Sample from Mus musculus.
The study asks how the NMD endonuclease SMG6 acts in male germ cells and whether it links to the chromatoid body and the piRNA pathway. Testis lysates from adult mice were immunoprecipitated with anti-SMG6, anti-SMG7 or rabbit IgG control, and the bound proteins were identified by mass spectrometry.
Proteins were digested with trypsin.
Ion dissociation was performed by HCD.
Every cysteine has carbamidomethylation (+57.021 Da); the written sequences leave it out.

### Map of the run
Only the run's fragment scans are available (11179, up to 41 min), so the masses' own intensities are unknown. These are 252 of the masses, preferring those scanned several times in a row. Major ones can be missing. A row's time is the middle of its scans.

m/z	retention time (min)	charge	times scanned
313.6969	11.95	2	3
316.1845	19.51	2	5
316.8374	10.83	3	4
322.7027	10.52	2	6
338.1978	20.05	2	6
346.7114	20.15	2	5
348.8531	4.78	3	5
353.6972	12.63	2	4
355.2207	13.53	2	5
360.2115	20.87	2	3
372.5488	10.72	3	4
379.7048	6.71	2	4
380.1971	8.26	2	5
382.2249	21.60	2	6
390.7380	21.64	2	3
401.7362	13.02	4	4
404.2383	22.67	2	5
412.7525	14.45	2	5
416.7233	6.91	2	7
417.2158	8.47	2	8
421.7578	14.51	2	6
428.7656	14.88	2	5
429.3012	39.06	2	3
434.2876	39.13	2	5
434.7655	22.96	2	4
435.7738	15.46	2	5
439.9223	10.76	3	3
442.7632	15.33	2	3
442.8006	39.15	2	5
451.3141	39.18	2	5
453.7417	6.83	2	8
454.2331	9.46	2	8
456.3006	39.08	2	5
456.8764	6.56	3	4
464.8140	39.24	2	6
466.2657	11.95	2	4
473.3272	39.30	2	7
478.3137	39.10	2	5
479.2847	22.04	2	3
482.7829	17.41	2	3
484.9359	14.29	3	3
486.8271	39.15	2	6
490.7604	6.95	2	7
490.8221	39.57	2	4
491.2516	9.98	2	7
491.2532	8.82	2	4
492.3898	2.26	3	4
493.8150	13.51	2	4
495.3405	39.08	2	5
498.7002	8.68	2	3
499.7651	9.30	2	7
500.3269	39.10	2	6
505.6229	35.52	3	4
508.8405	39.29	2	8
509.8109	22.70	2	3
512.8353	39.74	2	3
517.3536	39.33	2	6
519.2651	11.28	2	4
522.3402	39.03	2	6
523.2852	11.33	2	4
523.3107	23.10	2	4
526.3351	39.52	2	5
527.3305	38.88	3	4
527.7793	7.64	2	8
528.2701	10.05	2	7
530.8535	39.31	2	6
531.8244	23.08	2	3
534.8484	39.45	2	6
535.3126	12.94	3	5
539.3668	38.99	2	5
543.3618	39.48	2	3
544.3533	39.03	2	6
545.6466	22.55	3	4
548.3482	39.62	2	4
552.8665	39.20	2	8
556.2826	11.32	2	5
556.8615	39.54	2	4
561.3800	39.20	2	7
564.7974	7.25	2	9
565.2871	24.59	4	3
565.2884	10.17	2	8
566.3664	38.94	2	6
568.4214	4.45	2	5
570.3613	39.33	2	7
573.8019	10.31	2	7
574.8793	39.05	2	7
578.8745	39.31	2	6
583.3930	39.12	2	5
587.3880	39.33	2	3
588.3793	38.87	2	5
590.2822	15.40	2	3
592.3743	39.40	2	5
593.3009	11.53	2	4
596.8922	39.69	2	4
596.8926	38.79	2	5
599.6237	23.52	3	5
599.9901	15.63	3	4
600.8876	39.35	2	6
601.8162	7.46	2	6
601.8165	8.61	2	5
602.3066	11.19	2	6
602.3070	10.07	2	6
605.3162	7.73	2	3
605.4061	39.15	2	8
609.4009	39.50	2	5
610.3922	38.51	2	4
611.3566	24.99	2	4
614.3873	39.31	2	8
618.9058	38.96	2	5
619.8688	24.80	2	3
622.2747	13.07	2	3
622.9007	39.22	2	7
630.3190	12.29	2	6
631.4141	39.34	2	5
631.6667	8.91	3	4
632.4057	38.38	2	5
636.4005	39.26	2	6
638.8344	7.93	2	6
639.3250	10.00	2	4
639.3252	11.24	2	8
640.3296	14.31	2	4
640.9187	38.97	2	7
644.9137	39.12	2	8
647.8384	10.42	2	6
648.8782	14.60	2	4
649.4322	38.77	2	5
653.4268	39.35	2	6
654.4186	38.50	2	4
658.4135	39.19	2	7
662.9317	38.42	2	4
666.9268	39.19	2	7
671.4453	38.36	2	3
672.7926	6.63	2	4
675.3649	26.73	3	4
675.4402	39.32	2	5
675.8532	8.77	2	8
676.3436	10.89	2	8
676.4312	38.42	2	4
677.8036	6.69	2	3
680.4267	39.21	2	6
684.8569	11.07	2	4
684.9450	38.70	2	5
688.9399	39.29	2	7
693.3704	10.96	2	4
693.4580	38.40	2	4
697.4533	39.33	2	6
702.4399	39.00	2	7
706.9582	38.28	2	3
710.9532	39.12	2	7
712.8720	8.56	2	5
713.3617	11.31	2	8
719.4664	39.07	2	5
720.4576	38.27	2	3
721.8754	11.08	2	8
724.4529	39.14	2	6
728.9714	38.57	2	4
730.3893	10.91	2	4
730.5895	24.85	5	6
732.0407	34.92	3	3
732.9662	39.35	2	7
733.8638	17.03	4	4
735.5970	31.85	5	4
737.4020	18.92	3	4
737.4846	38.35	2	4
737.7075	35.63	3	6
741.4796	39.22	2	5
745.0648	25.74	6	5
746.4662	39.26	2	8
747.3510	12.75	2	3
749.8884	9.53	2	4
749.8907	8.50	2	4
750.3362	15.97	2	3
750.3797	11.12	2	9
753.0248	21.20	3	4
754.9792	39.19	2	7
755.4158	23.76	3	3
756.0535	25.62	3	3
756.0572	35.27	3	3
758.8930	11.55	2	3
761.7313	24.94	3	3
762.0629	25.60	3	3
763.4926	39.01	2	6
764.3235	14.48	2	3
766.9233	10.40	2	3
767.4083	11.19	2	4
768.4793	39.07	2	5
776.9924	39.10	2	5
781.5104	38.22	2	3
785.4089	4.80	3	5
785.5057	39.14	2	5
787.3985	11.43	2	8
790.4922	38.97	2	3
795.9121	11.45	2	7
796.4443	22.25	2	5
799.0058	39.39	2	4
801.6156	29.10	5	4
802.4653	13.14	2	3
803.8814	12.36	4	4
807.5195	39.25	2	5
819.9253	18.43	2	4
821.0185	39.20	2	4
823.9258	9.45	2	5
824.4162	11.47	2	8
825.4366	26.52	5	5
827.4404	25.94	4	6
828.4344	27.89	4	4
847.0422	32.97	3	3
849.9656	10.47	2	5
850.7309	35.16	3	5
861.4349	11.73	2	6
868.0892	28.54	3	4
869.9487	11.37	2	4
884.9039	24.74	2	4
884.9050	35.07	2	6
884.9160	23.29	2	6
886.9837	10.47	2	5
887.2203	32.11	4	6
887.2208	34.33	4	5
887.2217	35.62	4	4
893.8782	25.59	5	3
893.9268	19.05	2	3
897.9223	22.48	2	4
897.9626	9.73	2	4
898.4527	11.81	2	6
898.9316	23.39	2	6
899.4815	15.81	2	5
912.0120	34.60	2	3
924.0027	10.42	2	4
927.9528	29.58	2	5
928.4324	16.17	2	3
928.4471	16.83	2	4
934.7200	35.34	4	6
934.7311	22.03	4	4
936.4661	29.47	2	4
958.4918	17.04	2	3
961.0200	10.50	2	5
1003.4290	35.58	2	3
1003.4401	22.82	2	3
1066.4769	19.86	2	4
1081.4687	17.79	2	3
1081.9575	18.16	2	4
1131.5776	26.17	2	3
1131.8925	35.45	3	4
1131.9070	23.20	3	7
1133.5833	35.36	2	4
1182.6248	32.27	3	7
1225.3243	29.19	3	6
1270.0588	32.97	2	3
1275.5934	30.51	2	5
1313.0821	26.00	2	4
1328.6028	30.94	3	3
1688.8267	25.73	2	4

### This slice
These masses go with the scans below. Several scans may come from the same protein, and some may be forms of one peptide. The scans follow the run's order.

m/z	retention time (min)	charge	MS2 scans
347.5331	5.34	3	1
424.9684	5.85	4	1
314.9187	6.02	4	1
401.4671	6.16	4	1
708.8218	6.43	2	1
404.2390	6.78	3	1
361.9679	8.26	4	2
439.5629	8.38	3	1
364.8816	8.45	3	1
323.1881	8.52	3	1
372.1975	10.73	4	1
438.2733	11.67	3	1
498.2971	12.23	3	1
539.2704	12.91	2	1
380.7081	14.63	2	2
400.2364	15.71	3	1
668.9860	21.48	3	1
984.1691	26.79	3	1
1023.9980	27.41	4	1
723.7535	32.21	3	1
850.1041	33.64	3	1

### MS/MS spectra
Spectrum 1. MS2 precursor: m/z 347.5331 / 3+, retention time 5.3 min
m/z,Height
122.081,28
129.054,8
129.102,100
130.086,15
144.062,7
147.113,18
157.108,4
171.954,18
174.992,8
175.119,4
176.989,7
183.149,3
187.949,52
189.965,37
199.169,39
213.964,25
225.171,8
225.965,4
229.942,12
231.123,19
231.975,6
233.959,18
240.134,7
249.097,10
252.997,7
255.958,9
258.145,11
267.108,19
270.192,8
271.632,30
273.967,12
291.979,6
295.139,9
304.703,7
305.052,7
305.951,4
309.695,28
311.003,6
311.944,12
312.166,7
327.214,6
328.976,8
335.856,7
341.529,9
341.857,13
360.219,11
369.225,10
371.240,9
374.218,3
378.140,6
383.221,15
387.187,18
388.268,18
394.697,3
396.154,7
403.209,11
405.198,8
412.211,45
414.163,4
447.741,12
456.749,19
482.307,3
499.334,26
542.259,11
Peptide call: RLTKHEEK [99%]
Protein: Large ribosomal subunit protein uL29 (Rpl35, Q6ZWV7)
Assigned peaks:
y1-H2O+: 129.10
y1-NH3+: 130.09
y1+: 147.11
y2-H2O+: 258.15
b2+: 270.19
y4++: 271.63
b5-H2O++: 309.70
p-H2O+++: 341.53
p-NH3+++: 341.86
b3+: 371.24
b6-H2O++: 374.22
internal-HEE-H2O: 378.14
b6++: 383.22
y3-H2O+: 387.19
internal-HEE: 396.15
y3+: 405.20
b7++: 447.74
b4-NH3+: 482.31
b4+: 499.33
y4+: 542.26

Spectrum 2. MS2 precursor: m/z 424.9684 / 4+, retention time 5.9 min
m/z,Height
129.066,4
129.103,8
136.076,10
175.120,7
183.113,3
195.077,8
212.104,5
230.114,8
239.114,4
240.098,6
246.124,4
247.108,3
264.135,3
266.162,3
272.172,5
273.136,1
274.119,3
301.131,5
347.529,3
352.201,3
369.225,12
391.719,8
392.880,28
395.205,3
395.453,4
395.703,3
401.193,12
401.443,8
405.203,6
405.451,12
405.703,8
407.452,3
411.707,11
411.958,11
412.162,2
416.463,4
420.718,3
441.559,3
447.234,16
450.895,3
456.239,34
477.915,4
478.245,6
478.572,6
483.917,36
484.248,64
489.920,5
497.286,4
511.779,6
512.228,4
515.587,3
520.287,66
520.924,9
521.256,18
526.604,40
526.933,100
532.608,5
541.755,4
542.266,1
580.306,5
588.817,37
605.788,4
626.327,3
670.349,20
Peptide call: TQQYHKEREQPPR [99%]
Protein: Paraspeckle component 1 (Pspc1, Q8R326)
Assigned peaks:
imm Y: 136.08
y1+: 175.12
b2-H2O+: 212.10
b2+: 230.11
y2+: 272.17
y3-NH3+: 352.20
y3+: 369.23
y6++: 391.72
y9+++: 392.88
internal-HKE: 395.21
y10+++: 447.23
y7++: 456.24
y11+++: 489.92
y4+: 497.29
y8-NH3++: 511.78
y8++: 520.29
y12+++: 532.61
y9-NH3++: 580.31
y9++: 588.82
y5+: 626.33
y10++: 670.35

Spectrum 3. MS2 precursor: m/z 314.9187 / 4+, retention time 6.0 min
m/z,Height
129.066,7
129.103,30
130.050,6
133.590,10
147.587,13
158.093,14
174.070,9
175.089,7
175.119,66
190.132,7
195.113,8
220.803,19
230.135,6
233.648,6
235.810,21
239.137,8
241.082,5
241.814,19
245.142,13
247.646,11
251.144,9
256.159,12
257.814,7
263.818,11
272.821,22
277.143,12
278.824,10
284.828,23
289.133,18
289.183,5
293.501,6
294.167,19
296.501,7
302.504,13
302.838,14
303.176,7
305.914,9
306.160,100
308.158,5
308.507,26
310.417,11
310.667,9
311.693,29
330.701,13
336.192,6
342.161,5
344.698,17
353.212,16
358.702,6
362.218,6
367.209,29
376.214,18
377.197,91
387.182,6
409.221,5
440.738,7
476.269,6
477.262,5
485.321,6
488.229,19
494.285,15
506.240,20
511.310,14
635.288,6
Peptide call: HRISKEEAMR [99%]
Protein: Large ribosomal subunit protein uL5 (Rpl11, Q9CXW4)
Assigned peaks:
b2++: 147.59
y1-NH3+: 158.09
y1+: 175.12
b4++: 247.65
b6+++: 251.14
b2-NH3+: 277.14
y2-NH3+: 289.13
b2+: 294.17
y2+: 306.16
p-H2O++++: 310.42
p-H2O++++ 13C: 310.67
b5++: 311.69
b6-H2O++: 367.21
b6++: 376.21
y3+: 377.20
b7++: 440.74
b4-H2O+: 476.27
b4-NH3+: 477.26
internal-RISK: 485.32
y4-H2O+: 488.23
b4+: 494.29
y4+: 506.24
y5+: 635.29

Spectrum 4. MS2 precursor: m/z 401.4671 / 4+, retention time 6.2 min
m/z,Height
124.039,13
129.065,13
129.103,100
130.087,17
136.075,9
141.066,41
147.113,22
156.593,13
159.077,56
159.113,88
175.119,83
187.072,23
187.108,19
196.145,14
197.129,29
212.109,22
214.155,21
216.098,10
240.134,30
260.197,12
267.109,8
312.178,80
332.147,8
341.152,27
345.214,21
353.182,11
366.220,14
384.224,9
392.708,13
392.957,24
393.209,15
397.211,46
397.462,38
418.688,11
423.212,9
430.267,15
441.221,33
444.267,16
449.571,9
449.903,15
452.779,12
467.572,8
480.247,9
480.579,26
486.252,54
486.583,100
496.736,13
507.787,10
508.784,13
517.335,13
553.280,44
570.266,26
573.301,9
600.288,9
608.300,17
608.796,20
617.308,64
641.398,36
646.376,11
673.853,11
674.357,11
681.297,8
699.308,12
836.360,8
Peptide call: KQIQLRHEEEHR [99%]
Protein: Paraspeckle component 1 (Pspc1, Q8R326)
Assigned peaks:
y2++: 156.59
y1+: 175.12
y3-H2O++: 212.11
b2-NH3+: 240.13
y2+: 312.18
y5-H2O++: 341.15
p-NH3++++: 397.21
p-NH3++++ 13C: 397.46
y6++: 418.69
y3-H2O+: 423.21
y3+: 441.22
b7-NH3++: 444.27
y10+++: 449.57
y10+++ 13C: 449.90
b7++: 452.78
y7++: 496.74
b8-NH3++: 508.78
y8++: 553.28
y4+: 570.27
y9-H2O++: 608.30
y9-NH3++: 608.80
y9++: 617.31
y10++: 673.85
y10++ 13C: 674.36
y5-H2O+: 681.30
y5+: 699.31
y6+: 836.36

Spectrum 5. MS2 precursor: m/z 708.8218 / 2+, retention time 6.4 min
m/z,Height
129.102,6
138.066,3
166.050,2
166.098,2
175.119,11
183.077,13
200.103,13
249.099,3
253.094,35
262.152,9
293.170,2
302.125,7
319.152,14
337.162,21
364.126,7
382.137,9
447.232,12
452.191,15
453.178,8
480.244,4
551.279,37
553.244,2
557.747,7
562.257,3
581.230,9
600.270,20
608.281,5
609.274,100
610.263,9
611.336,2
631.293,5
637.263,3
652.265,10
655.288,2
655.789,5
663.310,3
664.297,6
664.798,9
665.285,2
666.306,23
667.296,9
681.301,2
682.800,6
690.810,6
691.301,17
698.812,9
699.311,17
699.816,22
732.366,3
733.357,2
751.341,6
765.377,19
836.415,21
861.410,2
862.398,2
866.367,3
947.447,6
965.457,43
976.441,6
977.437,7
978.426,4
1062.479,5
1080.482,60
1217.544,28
Peptide call: no confident match

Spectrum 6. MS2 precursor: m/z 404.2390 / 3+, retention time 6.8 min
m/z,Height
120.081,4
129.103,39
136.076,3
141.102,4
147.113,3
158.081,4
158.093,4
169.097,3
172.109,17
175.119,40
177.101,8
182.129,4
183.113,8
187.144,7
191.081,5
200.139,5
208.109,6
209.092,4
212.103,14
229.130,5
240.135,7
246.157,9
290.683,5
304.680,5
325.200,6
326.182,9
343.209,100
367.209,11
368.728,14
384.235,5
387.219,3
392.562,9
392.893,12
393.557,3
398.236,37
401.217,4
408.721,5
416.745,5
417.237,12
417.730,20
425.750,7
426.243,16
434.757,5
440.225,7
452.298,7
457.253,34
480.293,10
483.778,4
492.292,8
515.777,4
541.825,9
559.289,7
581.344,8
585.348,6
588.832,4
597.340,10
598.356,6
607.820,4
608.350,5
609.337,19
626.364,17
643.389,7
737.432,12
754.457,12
Peptide call: QVRIEKNPAR [99%]
Protein: Paraspeckle component 1 (Pspc1, Q8R326)
Assigned peaks:
internal-PA-CO: 141.10
y1-NH3+: 158.09
internal-PA: 169.10
y3++: 172.11
y1+: 175.12
a2+: 200.14
internal-NP: 212.10
y4++: 229.13
y2+: 246.16
b5-H2O++: 304.68
y3-H2O+: 325.20
y3-NH3+: 326.18
y3+: 343.21
b3-NH3+: 367.21
b6-H2O++: 368.73
b3+: 384.24
p-H2O+++: 398.24
b7-H2O++: 425.75
b7-NH3++: 426.24
b7++: 434.76
y4-NH3+: 440.23
y4+: 457.25
b4-NH3+: 480.29
y8-NH3++: 483.78
y8++: 492.29
y9++: 541.83
y5+: 585.35
b5-H2O+: 608.35
b5-NH3+: 609.34
b5+: 626.36
b6-NH3+: 737.43
b6+: 754.46

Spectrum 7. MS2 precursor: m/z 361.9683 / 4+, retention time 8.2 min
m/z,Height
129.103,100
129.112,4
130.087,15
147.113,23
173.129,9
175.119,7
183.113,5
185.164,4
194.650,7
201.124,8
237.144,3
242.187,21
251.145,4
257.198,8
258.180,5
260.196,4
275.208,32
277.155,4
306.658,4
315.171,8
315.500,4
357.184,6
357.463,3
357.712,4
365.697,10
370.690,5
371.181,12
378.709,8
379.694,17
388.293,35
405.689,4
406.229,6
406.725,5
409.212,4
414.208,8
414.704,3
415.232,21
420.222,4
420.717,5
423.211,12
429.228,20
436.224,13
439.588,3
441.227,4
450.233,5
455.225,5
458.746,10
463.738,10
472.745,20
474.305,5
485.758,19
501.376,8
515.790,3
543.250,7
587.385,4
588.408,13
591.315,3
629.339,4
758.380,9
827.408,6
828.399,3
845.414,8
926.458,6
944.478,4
Peptide call: TQSLELANSLKIK [85%]
Protein: SH2 domain-containing protein 4A (Sh2d4a, Q9D7V1)
Assigned peaks:
y1-H2O+: 129.10
y1-NH3+: 130.09
y1+: 147.11
y3++: 194.65
y2-H2O+: 242.19
y2+: 260.20
p-H2O++++: 357.46
p-NH3++++: 357.71
y3+: 388.29
y4+: 501.38
y5+: 588.41
b9-H2O+: 926.46
b9+: 944.48

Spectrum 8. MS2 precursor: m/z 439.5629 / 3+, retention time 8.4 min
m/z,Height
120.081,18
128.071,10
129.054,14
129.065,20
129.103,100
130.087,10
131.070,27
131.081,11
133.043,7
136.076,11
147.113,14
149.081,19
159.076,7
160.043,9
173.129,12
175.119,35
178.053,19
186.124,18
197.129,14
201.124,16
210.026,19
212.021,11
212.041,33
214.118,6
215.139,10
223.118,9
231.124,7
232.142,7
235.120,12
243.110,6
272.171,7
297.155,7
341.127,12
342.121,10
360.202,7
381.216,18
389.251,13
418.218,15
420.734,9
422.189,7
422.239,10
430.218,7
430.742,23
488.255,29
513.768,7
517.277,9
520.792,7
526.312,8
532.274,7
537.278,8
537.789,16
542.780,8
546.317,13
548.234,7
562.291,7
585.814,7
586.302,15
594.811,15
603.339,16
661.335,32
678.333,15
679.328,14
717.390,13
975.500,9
Peptide call: GANVDAKDKWGR [99%]
Protein: Serine/threonine-protein phosphatase 6 regulatory ankyrin repeat subunit A (Ankrd28, Q505D1)
Assigned peaks:
b2+: 129.07
y1+: 175.12
y2+: 232.14
b3+: 243.11
y3+: 418.22
y7++: 430.74
y8++: 488.26
y9++: 537.79
y4+: 546.32
y10-NH3++: 586.30
y10++: 594.81
y5+: 661.34
y8+: 975.50

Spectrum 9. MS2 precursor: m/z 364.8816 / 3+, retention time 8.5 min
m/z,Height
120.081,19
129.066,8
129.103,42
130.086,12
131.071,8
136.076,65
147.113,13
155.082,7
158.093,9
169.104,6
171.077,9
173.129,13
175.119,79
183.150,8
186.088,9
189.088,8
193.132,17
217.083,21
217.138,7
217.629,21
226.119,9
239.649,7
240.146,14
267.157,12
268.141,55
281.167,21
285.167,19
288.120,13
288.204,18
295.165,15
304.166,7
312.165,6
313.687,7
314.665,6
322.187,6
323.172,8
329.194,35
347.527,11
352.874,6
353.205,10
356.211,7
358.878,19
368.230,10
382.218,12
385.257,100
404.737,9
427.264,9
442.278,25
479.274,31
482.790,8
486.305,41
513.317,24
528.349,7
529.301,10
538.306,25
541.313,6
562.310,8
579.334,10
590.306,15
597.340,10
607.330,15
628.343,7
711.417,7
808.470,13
Peptide call: QRPPQTPLR [99%]
Protein: Constitutive coactivator of PPAR-gamma-like protein 1 (FAM120A, Q6A0A9)
Assigned peaks:
y1-NH3+: 158.09
y1+: 175.12
y3++: 193.13
internal-PQ: 226.12
b2-H2O+: 267.16
b2-NH3+: 268.14
b2+: 285.17
y2+: 288.20
b5-H2O++: 295.17
internal-PPQ: 323.17
y6++: 356.21
p-H2O+++: 358.88
y3-NH3+: 368.23
b3+: 382.22
y3+: 385.26
y7++: 404.74
b4+: 479.27
y8++: 482.79
y4+: 486.31
a5+: 579.33
b5-NH3+: 590.31
y5-NH3+: 597.34
b5+: 607.33
y6+: 711.42
y7+: 808.47

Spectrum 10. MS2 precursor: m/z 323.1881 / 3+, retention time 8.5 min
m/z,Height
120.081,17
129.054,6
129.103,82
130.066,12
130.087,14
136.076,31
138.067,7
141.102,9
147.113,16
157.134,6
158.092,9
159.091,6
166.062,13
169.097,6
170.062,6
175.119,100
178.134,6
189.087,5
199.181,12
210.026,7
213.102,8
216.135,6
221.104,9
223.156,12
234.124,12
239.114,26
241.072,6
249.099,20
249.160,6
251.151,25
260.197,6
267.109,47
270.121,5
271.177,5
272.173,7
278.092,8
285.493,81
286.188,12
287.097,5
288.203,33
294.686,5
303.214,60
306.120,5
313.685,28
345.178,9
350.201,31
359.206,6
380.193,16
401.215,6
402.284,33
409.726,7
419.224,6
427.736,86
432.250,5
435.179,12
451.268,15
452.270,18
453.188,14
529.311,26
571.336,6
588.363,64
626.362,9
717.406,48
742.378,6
Peptide call: LHEWVKR [99%]
Protein: Constitutive coactivator of PPAR-gamma-like protein 1 (FAM120A, Q6A0A9)
Assigned peaks:
y1-NH3+: 158.09
imm W: 159.09
y1+: 175.12
a2+: 223.16
internal-HE-CO: 239.11
internal-HE-H2O: 249.10
b2+: 251.15
internal-HE: 267.11
y6+++: 285.49
y2-NH3+: 286.19
y4++: 294.69
y2+: 303.21
y5-H2O++: 350.20
y5++: 359.21
b3+: 380.19
y3+: 402.28
y6-NH3++: 419.22
y6++: 427.74
internal-HEW-H2O: 435.18
internal-HEW: 453.19
y4-NH3+: 571.34
y4+: 588.36
y5+: 717.41

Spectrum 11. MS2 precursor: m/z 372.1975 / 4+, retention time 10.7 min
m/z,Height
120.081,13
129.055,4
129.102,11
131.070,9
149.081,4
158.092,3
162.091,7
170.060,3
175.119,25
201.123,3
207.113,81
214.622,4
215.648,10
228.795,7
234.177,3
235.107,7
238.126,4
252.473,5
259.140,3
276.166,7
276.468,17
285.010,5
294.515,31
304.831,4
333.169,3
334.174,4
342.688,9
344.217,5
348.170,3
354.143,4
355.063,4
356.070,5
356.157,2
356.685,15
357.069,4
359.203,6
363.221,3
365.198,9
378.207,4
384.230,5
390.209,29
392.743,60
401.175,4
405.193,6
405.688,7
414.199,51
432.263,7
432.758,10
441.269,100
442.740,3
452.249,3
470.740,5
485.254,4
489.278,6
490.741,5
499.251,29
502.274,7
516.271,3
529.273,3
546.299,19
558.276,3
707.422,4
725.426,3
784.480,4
Peptide call: RRDFHDLGVNTR [99%]
Protein: Piwi-like protein 1 (Piwil1, Q9JMB7)
Assigned peaks:
imm F: 120.08
y1-NH3+: 158.09
y1+: 175.12
b3++: 214.62
b5+++: 238.13
y2-NH3+: 259.14
y2+: 276.17
b6+++: 276.47
b8+++: 333.17
b5-NH3++: 348.17
b5++: 356.69
y3+: 390.21
b6-H2O++: 405.19
b6-NH3++: 405.69
b6++: 414.20
b7++: 470.74
y4+: 489.28
b8-NH3++: 490.74
b8++: 499.25
y5-NH3+: 529.27
y5+: 546.30
b4-NH3+: 558.28

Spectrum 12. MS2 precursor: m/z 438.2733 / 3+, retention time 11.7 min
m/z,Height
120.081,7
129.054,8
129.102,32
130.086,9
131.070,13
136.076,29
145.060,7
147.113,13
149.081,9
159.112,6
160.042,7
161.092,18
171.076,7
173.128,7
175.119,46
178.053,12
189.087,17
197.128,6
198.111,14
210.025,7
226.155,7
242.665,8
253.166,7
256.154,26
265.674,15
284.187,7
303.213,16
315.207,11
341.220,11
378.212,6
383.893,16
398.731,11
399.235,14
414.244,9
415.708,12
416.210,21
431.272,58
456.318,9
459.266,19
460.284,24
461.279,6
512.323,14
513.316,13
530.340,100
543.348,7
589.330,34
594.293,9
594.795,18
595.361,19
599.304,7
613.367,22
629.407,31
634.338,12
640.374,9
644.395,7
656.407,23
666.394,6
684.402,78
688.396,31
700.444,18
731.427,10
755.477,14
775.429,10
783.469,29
Peptide call: IRELTAVVQKR [99%]
Protein: Small ribosomal subunit protein uS3 (Rps3, P62908)
Assigned peaks:
y1+: 175.12
b2-NH3+: 253.17
y4++: 265.67
y2+: 303.21
y5++: 315.21
b3+: 399.24
y3-NH3+: 414.24
y3+: 431.27
b4+: 512.32
y4-NH3+: 513.32
y4+: 530.34
b5-H2O+: 595.36
b5+: 613.37
y5+: 629.41
a6+: 656.41
b6-H2O+: 666.39
b6+: 684.40
y6+: 700.44
a7+: 755.48
b7+: 783.47

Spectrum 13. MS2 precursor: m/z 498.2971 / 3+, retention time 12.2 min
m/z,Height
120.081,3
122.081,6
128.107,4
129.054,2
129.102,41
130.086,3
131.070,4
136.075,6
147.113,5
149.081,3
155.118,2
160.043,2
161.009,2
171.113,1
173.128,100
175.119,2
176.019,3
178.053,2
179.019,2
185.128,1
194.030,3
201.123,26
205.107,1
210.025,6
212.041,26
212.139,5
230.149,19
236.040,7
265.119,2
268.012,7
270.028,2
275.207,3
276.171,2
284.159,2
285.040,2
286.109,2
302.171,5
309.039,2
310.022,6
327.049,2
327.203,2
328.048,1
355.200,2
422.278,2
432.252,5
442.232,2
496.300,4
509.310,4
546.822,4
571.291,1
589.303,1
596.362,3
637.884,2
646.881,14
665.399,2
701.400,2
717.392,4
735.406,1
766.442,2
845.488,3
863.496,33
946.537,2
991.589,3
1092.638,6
Peptide call: TVTVTKPTGVSFKK [99%]
Protein: CCR4-NOT transcription complex subunit 1 (Cnot1, Q6ZQ08)
Assigned peaks:
imm F: 120.08
y1-H2O+: 129.10
y1-NH3+: 130.09
y1+: 147.11
a2+: 173.13
b2+: 201.12
internal-TK-H2O: 212.14
internal-TK: 230.15
y2+: 275.21
internal-FK: 276.17
b3-H2O+: 284.16
b3+: 302.17
internal-TKP: 327.20
internal-PTGV: 355.20
y3+: 422.28
y8++: 432.25
internal-PTGVS: 442.23
y9++: 496.30
y4+: 509.31
y10++: 546.82
y11++: 596.36
y12++: 646.88
y6+: 665.40
y7+: 766.44
y8-H2O+: 845.49
y8+: 863.50
y9+: 991.59
y10+: 1092.64

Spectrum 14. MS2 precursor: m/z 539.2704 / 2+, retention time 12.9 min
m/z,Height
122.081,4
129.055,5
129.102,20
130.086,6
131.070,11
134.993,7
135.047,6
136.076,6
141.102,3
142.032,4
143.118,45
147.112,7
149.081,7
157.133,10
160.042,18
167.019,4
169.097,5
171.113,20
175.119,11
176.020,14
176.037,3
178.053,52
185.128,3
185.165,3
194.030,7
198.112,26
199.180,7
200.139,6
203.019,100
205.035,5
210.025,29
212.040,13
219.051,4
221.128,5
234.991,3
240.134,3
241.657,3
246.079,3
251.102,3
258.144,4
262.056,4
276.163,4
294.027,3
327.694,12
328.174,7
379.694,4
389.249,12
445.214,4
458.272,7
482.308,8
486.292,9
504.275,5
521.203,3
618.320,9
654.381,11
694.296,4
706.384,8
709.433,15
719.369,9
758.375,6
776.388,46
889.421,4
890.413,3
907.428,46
Peptide call: AVMGTNDLTR [99%]
Protein: Transmembrane protease serine 12 (Tmprss12, Q3V0Q7)
Assigned peaks:
a2+: 143.12
b2+: 171.11
y1+: 175.12
y2+: 276.16
y7-H2O++: 379.69
y3+: 389.25
y8-H2O++: 445.21
y4+: 504.28
y5+: 618.32
y6+: 719.37
y7-H2O+: 758.38
y7+: 776.39
y8-H2O+: 889.42
y8+: 907.43

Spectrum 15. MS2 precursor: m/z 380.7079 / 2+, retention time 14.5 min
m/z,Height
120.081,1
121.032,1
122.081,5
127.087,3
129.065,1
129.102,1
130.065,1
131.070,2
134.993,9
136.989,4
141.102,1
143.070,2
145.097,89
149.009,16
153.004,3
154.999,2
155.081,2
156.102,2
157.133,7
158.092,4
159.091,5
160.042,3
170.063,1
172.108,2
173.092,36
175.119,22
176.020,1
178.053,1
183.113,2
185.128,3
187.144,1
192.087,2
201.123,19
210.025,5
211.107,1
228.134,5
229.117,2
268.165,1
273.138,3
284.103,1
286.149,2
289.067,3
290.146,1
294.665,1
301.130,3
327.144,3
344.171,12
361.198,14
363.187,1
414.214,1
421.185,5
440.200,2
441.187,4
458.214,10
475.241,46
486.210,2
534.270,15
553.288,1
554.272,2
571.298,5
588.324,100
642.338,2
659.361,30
Peptide call: none found

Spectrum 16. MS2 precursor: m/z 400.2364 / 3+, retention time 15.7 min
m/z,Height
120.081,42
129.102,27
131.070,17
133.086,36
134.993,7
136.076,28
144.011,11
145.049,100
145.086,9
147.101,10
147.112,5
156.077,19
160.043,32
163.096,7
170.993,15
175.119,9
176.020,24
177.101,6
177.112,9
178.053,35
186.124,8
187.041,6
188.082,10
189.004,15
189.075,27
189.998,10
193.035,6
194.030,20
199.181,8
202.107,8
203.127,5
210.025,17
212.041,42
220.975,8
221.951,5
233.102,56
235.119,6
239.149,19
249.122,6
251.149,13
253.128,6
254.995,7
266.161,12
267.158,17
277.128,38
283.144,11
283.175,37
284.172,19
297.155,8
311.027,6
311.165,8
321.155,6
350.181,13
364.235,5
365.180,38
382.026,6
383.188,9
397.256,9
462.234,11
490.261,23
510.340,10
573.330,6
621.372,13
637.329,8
Peptide call: GKEFVQLLHK [90%]
Protein: Coiled-coil domain-containing protein 54 (Ccdc54, Q9DAL3)
Assigned peaks:
imm F: 120.08
y1-H2O+: 129.10
y1+: 147.11
b2+: 186.12
y2-H2O+: 266.16
y2+: 284.17
b3-H2O+: 297.16
y3+: 397.26
b4+: 462.23
y4+: 510.34
y5-NH3+: 621.37

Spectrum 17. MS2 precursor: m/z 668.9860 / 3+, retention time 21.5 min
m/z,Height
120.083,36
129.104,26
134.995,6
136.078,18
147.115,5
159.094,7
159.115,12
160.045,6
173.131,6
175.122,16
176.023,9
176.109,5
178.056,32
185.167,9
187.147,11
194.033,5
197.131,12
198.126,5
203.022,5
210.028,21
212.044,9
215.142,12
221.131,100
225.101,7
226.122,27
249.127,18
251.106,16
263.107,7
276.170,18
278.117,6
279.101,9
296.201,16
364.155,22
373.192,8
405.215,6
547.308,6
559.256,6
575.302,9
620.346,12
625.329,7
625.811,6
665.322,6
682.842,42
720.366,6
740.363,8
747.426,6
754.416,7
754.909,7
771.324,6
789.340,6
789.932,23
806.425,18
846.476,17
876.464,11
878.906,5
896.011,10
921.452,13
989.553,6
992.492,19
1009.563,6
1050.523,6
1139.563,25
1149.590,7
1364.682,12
Peptide call: TFDYNPQFADWSKETR [90%]
Protein: Piwi-like protein 1 (Piwil1, Q9JMB7)
Assigned peaks:
imm F: 120.08
imm Y: 136.08
imm W: 159.09
y1+: 175.12
internal-PQ-CO: 198.13
a2+: 221.13
internal-PQ: 226.12
b2+: 249.13
internal-DY-CO: 251.11
internal-FD: 263.11
y2+: 276.17
internal-YN: 278.12
internal-DY: 279.10
b3+: 364.16
internal-PQF: 373.19
y3+: 405.22
internal-PQFAD: 559.26
y5+: 620.35
y11++: 682.84
y6+: 806.43
y14++: 878.91
y7+: 921.45
y8+: 992.49
y9+: 1139.56
y11+: 1364.68

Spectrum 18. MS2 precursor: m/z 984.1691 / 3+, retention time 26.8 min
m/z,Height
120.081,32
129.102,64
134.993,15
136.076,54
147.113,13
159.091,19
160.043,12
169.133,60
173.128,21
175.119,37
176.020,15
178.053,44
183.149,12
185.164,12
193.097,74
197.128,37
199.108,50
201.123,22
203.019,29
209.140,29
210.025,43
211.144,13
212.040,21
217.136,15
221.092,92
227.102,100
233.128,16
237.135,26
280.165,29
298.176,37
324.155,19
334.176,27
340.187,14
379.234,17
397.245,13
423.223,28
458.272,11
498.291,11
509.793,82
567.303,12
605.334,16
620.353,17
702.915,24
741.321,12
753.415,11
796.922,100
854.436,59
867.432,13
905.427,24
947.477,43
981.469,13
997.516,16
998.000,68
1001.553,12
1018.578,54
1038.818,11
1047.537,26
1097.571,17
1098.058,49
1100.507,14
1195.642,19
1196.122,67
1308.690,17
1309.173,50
Peptide call: none found

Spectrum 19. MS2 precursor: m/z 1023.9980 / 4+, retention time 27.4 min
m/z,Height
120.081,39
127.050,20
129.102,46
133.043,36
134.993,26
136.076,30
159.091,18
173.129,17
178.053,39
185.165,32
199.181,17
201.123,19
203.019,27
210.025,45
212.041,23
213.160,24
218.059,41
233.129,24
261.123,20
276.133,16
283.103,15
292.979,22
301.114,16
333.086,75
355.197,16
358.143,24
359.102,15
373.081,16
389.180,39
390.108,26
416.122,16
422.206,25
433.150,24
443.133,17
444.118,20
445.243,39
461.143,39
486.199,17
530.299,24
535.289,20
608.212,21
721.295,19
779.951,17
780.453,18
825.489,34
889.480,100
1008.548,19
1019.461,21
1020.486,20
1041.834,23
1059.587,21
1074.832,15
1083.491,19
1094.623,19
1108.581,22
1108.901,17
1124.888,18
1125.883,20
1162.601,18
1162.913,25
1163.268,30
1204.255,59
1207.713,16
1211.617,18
Peptide call: CGDGAFLLTTTPRPVIVEPMEQFDDEDGLPEKLM(ox)QK [90%]
Protein: Paraspeckle component 1 (Pspc1, Q8R326)
Assigned peaks:
imm F: 120.08
y1-H2O+: 129.10
a1+: 133.04
b2+: 218.06
internal-GAF: 276.13
internal-GDGA: 301.11
b3+: 333.09
internal-PEK: 355.20
internal-EPM: 358.14
b4+: 390.11
y3+: 422.21
a5+: 433.15
b5-H2O+: 443.13
y7++: 445.24
b5+: 461.14
internal-PMEQ: 486.20
y9++: 530.30
y4+: 535.29
b6+: 608.21
b7+: 721.30
y7+: 889.48
y9+: 1059.59
y18++: 1083.49
y29+++: 1124.89
y30+++: 1162.60
y31+++: 1211.62

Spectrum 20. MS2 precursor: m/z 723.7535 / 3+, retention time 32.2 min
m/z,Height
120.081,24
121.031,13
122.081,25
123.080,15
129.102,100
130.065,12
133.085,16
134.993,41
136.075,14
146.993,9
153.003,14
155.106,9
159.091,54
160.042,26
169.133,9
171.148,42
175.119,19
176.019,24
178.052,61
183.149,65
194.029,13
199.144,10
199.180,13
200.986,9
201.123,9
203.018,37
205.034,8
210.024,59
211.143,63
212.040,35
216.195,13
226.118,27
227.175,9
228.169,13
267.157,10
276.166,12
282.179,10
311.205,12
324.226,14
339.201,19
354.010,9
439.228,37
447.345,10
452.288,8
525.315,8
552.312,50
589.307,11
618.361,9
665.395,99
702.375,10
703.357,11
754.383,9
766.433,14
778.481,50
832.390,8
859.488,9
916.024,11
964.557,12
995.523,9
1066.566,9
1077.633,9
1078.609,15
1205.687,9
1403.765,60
Peptide call: GAPLISVKPLDNWLLIYTR [99%]
Protein: Piwi-like protein 1 (Piwil1, Q9JMB7)
Assigned peaks:
imm Y: 136.08
imm W: 159.09
y1+: 175.12
b3+: 226.12
y2+: 276.17
internal-APL: 282.18
a4+: 311.21
internal-PLI: 324.23
b4+: 339.20
y3+: 439.23
b5+: 452.29
y4+: 552.31
y5+: 665.40
y12++: 766.43
y6+: 778.48
y14++: 859.49
y15++: 916.02
y7+: 964.56
y8+: 1078.61
b12+: 1205.69
y11+: 1403.77

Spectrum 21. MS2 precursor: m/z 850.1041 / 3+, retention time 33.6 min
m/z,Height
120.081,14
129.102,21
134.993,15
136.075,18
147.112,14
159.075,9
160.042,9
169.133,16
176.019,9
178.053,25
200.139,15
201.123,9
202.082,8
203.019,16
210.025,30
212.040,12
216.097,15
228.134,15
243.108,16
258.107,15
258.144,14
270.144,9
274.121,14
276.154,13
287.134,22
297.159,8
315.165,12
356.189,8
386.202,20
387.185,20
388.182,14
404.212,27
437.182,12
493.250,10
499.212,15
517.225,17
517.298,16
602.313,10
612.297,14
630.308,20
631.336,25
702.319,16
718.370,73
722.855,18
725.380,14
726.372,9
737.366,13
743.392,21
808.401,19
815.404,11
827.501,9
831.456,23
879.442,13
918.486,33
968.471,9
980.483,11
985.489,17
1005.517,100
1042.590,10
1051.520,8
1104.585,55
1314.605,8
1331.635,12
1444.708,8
Peptide call: TGQTELLNQMTNIVSSISNIQEK [99%]
Protein: Coiled-coil domain-containing protein 54 (Ccdc54, Q9DAL3)
Assigned peaks:
y1-H2O+: 129.10
y1+: 147.11
b2+: 159.08
internal-LN-CO: 200.14
internal-SI: 201.12
internal-SN: 202.08
internal-TN: 216.10
internal-LN: 228.13
internal-NQ: 243.11
internal-QE: 258.11
y2-H2O+: 258.14
y2+: 276.15
b3+: 287.13
internal-ISN: 315.17
internal-LNQ: 356.19
y3-H2O+: 386.20
y3-NH3+: 387.19
b4+: 388.18
y3+: 404.21
b5-H2O+: 499.21
b5+: 517.23
y4+: 517.30
a6+: 602.31
b6-H2O+: 612.30
b6+: 630.31
y5+: 631.34
y6+: 718.37
b7-H2O+: 725.38
b7-NH3+: 726.37
b7+: 743.39
y7+: 831.46
y8+: 918.49
b9-NH3+: 968.47
b9+: 985.49
y9+: 1005.52
y10+: 1104.59
b12-NH3+: 1314.61
b12+: 1331.64
b13+: 1444.71
Probable second peptide in the scan: LCYVALDFEQEMATAASSSSLEK, charge 3, m/z 850.73; its peaks: b2+ 274.12, b3+ 437.18, y7+ 737.37, y8+ 808.40, y9+ 879.44, y10+ 980.48, y11+ 1051.52

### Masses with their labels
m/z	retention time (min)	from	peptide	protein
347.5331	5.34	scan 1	RLTKHEEK	Rpl35
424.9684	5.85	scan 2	TQQYHKEREQPPR	Pspc1
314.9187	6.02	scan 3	HRISKEEAMR	Rpl11
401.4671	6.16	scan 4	KQIQLRHEEEHR	Pspc1
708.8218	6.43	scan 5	unknown	-
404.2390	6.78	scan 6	QVRIEKNPAR	Pspc1
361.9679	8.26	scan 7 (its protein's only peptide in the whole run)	TQSLELANSLKIK	Sh2d4a (rests on one peptide)
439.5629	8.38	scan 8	GANVDAKDKWGR	Ankrd28
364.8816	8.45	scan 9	QRPPQTPLR	FAM120A
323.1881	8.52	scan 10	LHEWVKR	FAM120A
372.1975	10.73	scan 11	RRDFHDLGVNTR	Piwil1
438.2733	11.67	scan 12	IRELTAVVQKR	Rps3
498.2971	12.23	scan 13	TVTVTKPTGVSFKK	Cnot1
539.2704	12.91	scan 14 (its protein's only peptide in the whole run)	AVMGTNDLTR	Tmprss12 (rests on one peptide)
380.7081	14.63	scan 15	unknown	-
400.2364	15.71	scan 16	GKEFVQLLHK	Ccdc54
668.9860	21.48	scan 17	TFDYNPQFADWSKETR	Piwil1
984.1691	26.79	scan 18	unknown	-
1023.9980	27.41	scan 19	CGDGAFLLTTTPRPVIVEPMEQFDDEDGLPEKLM(ox)QK	Pspc1
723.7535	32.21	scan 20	GAPLISVKPLDNWLLIYTR	Piwil1
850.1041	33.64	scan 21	TGQTELLNQMTNIVSSISNIQEK	Ccdc54

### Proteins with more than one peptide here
- Scans 2, 4, 6 and 19: 4 peptides of Paraspeckle component 1 (Pspc1, Q8R326). These scans cover residues 9-18, 215-263 and 345-356 of its 523 residues.
- Scans 9 and 10: 2 peptides of Constitutive coactivator of PPAR-gamma-like protein 1 (FAM120A, Q6A0A9). These scans cover residues 37-45 and 105-111 of its 1112 residues.
- Scans 11, 17 and 20: 3 peptides of Piwi-like protein 1 (Piwil1, Q9JMB7). These scans cover residues 84-95 and 469-503 of its 862 residues.
- Scans 16 and 21: 2 peptides of Coiled-coil domain-containing protein 54 (Ccdc54, Q9DAL3). These scans cover residues 75-97 and 163-172 of its 329 residues.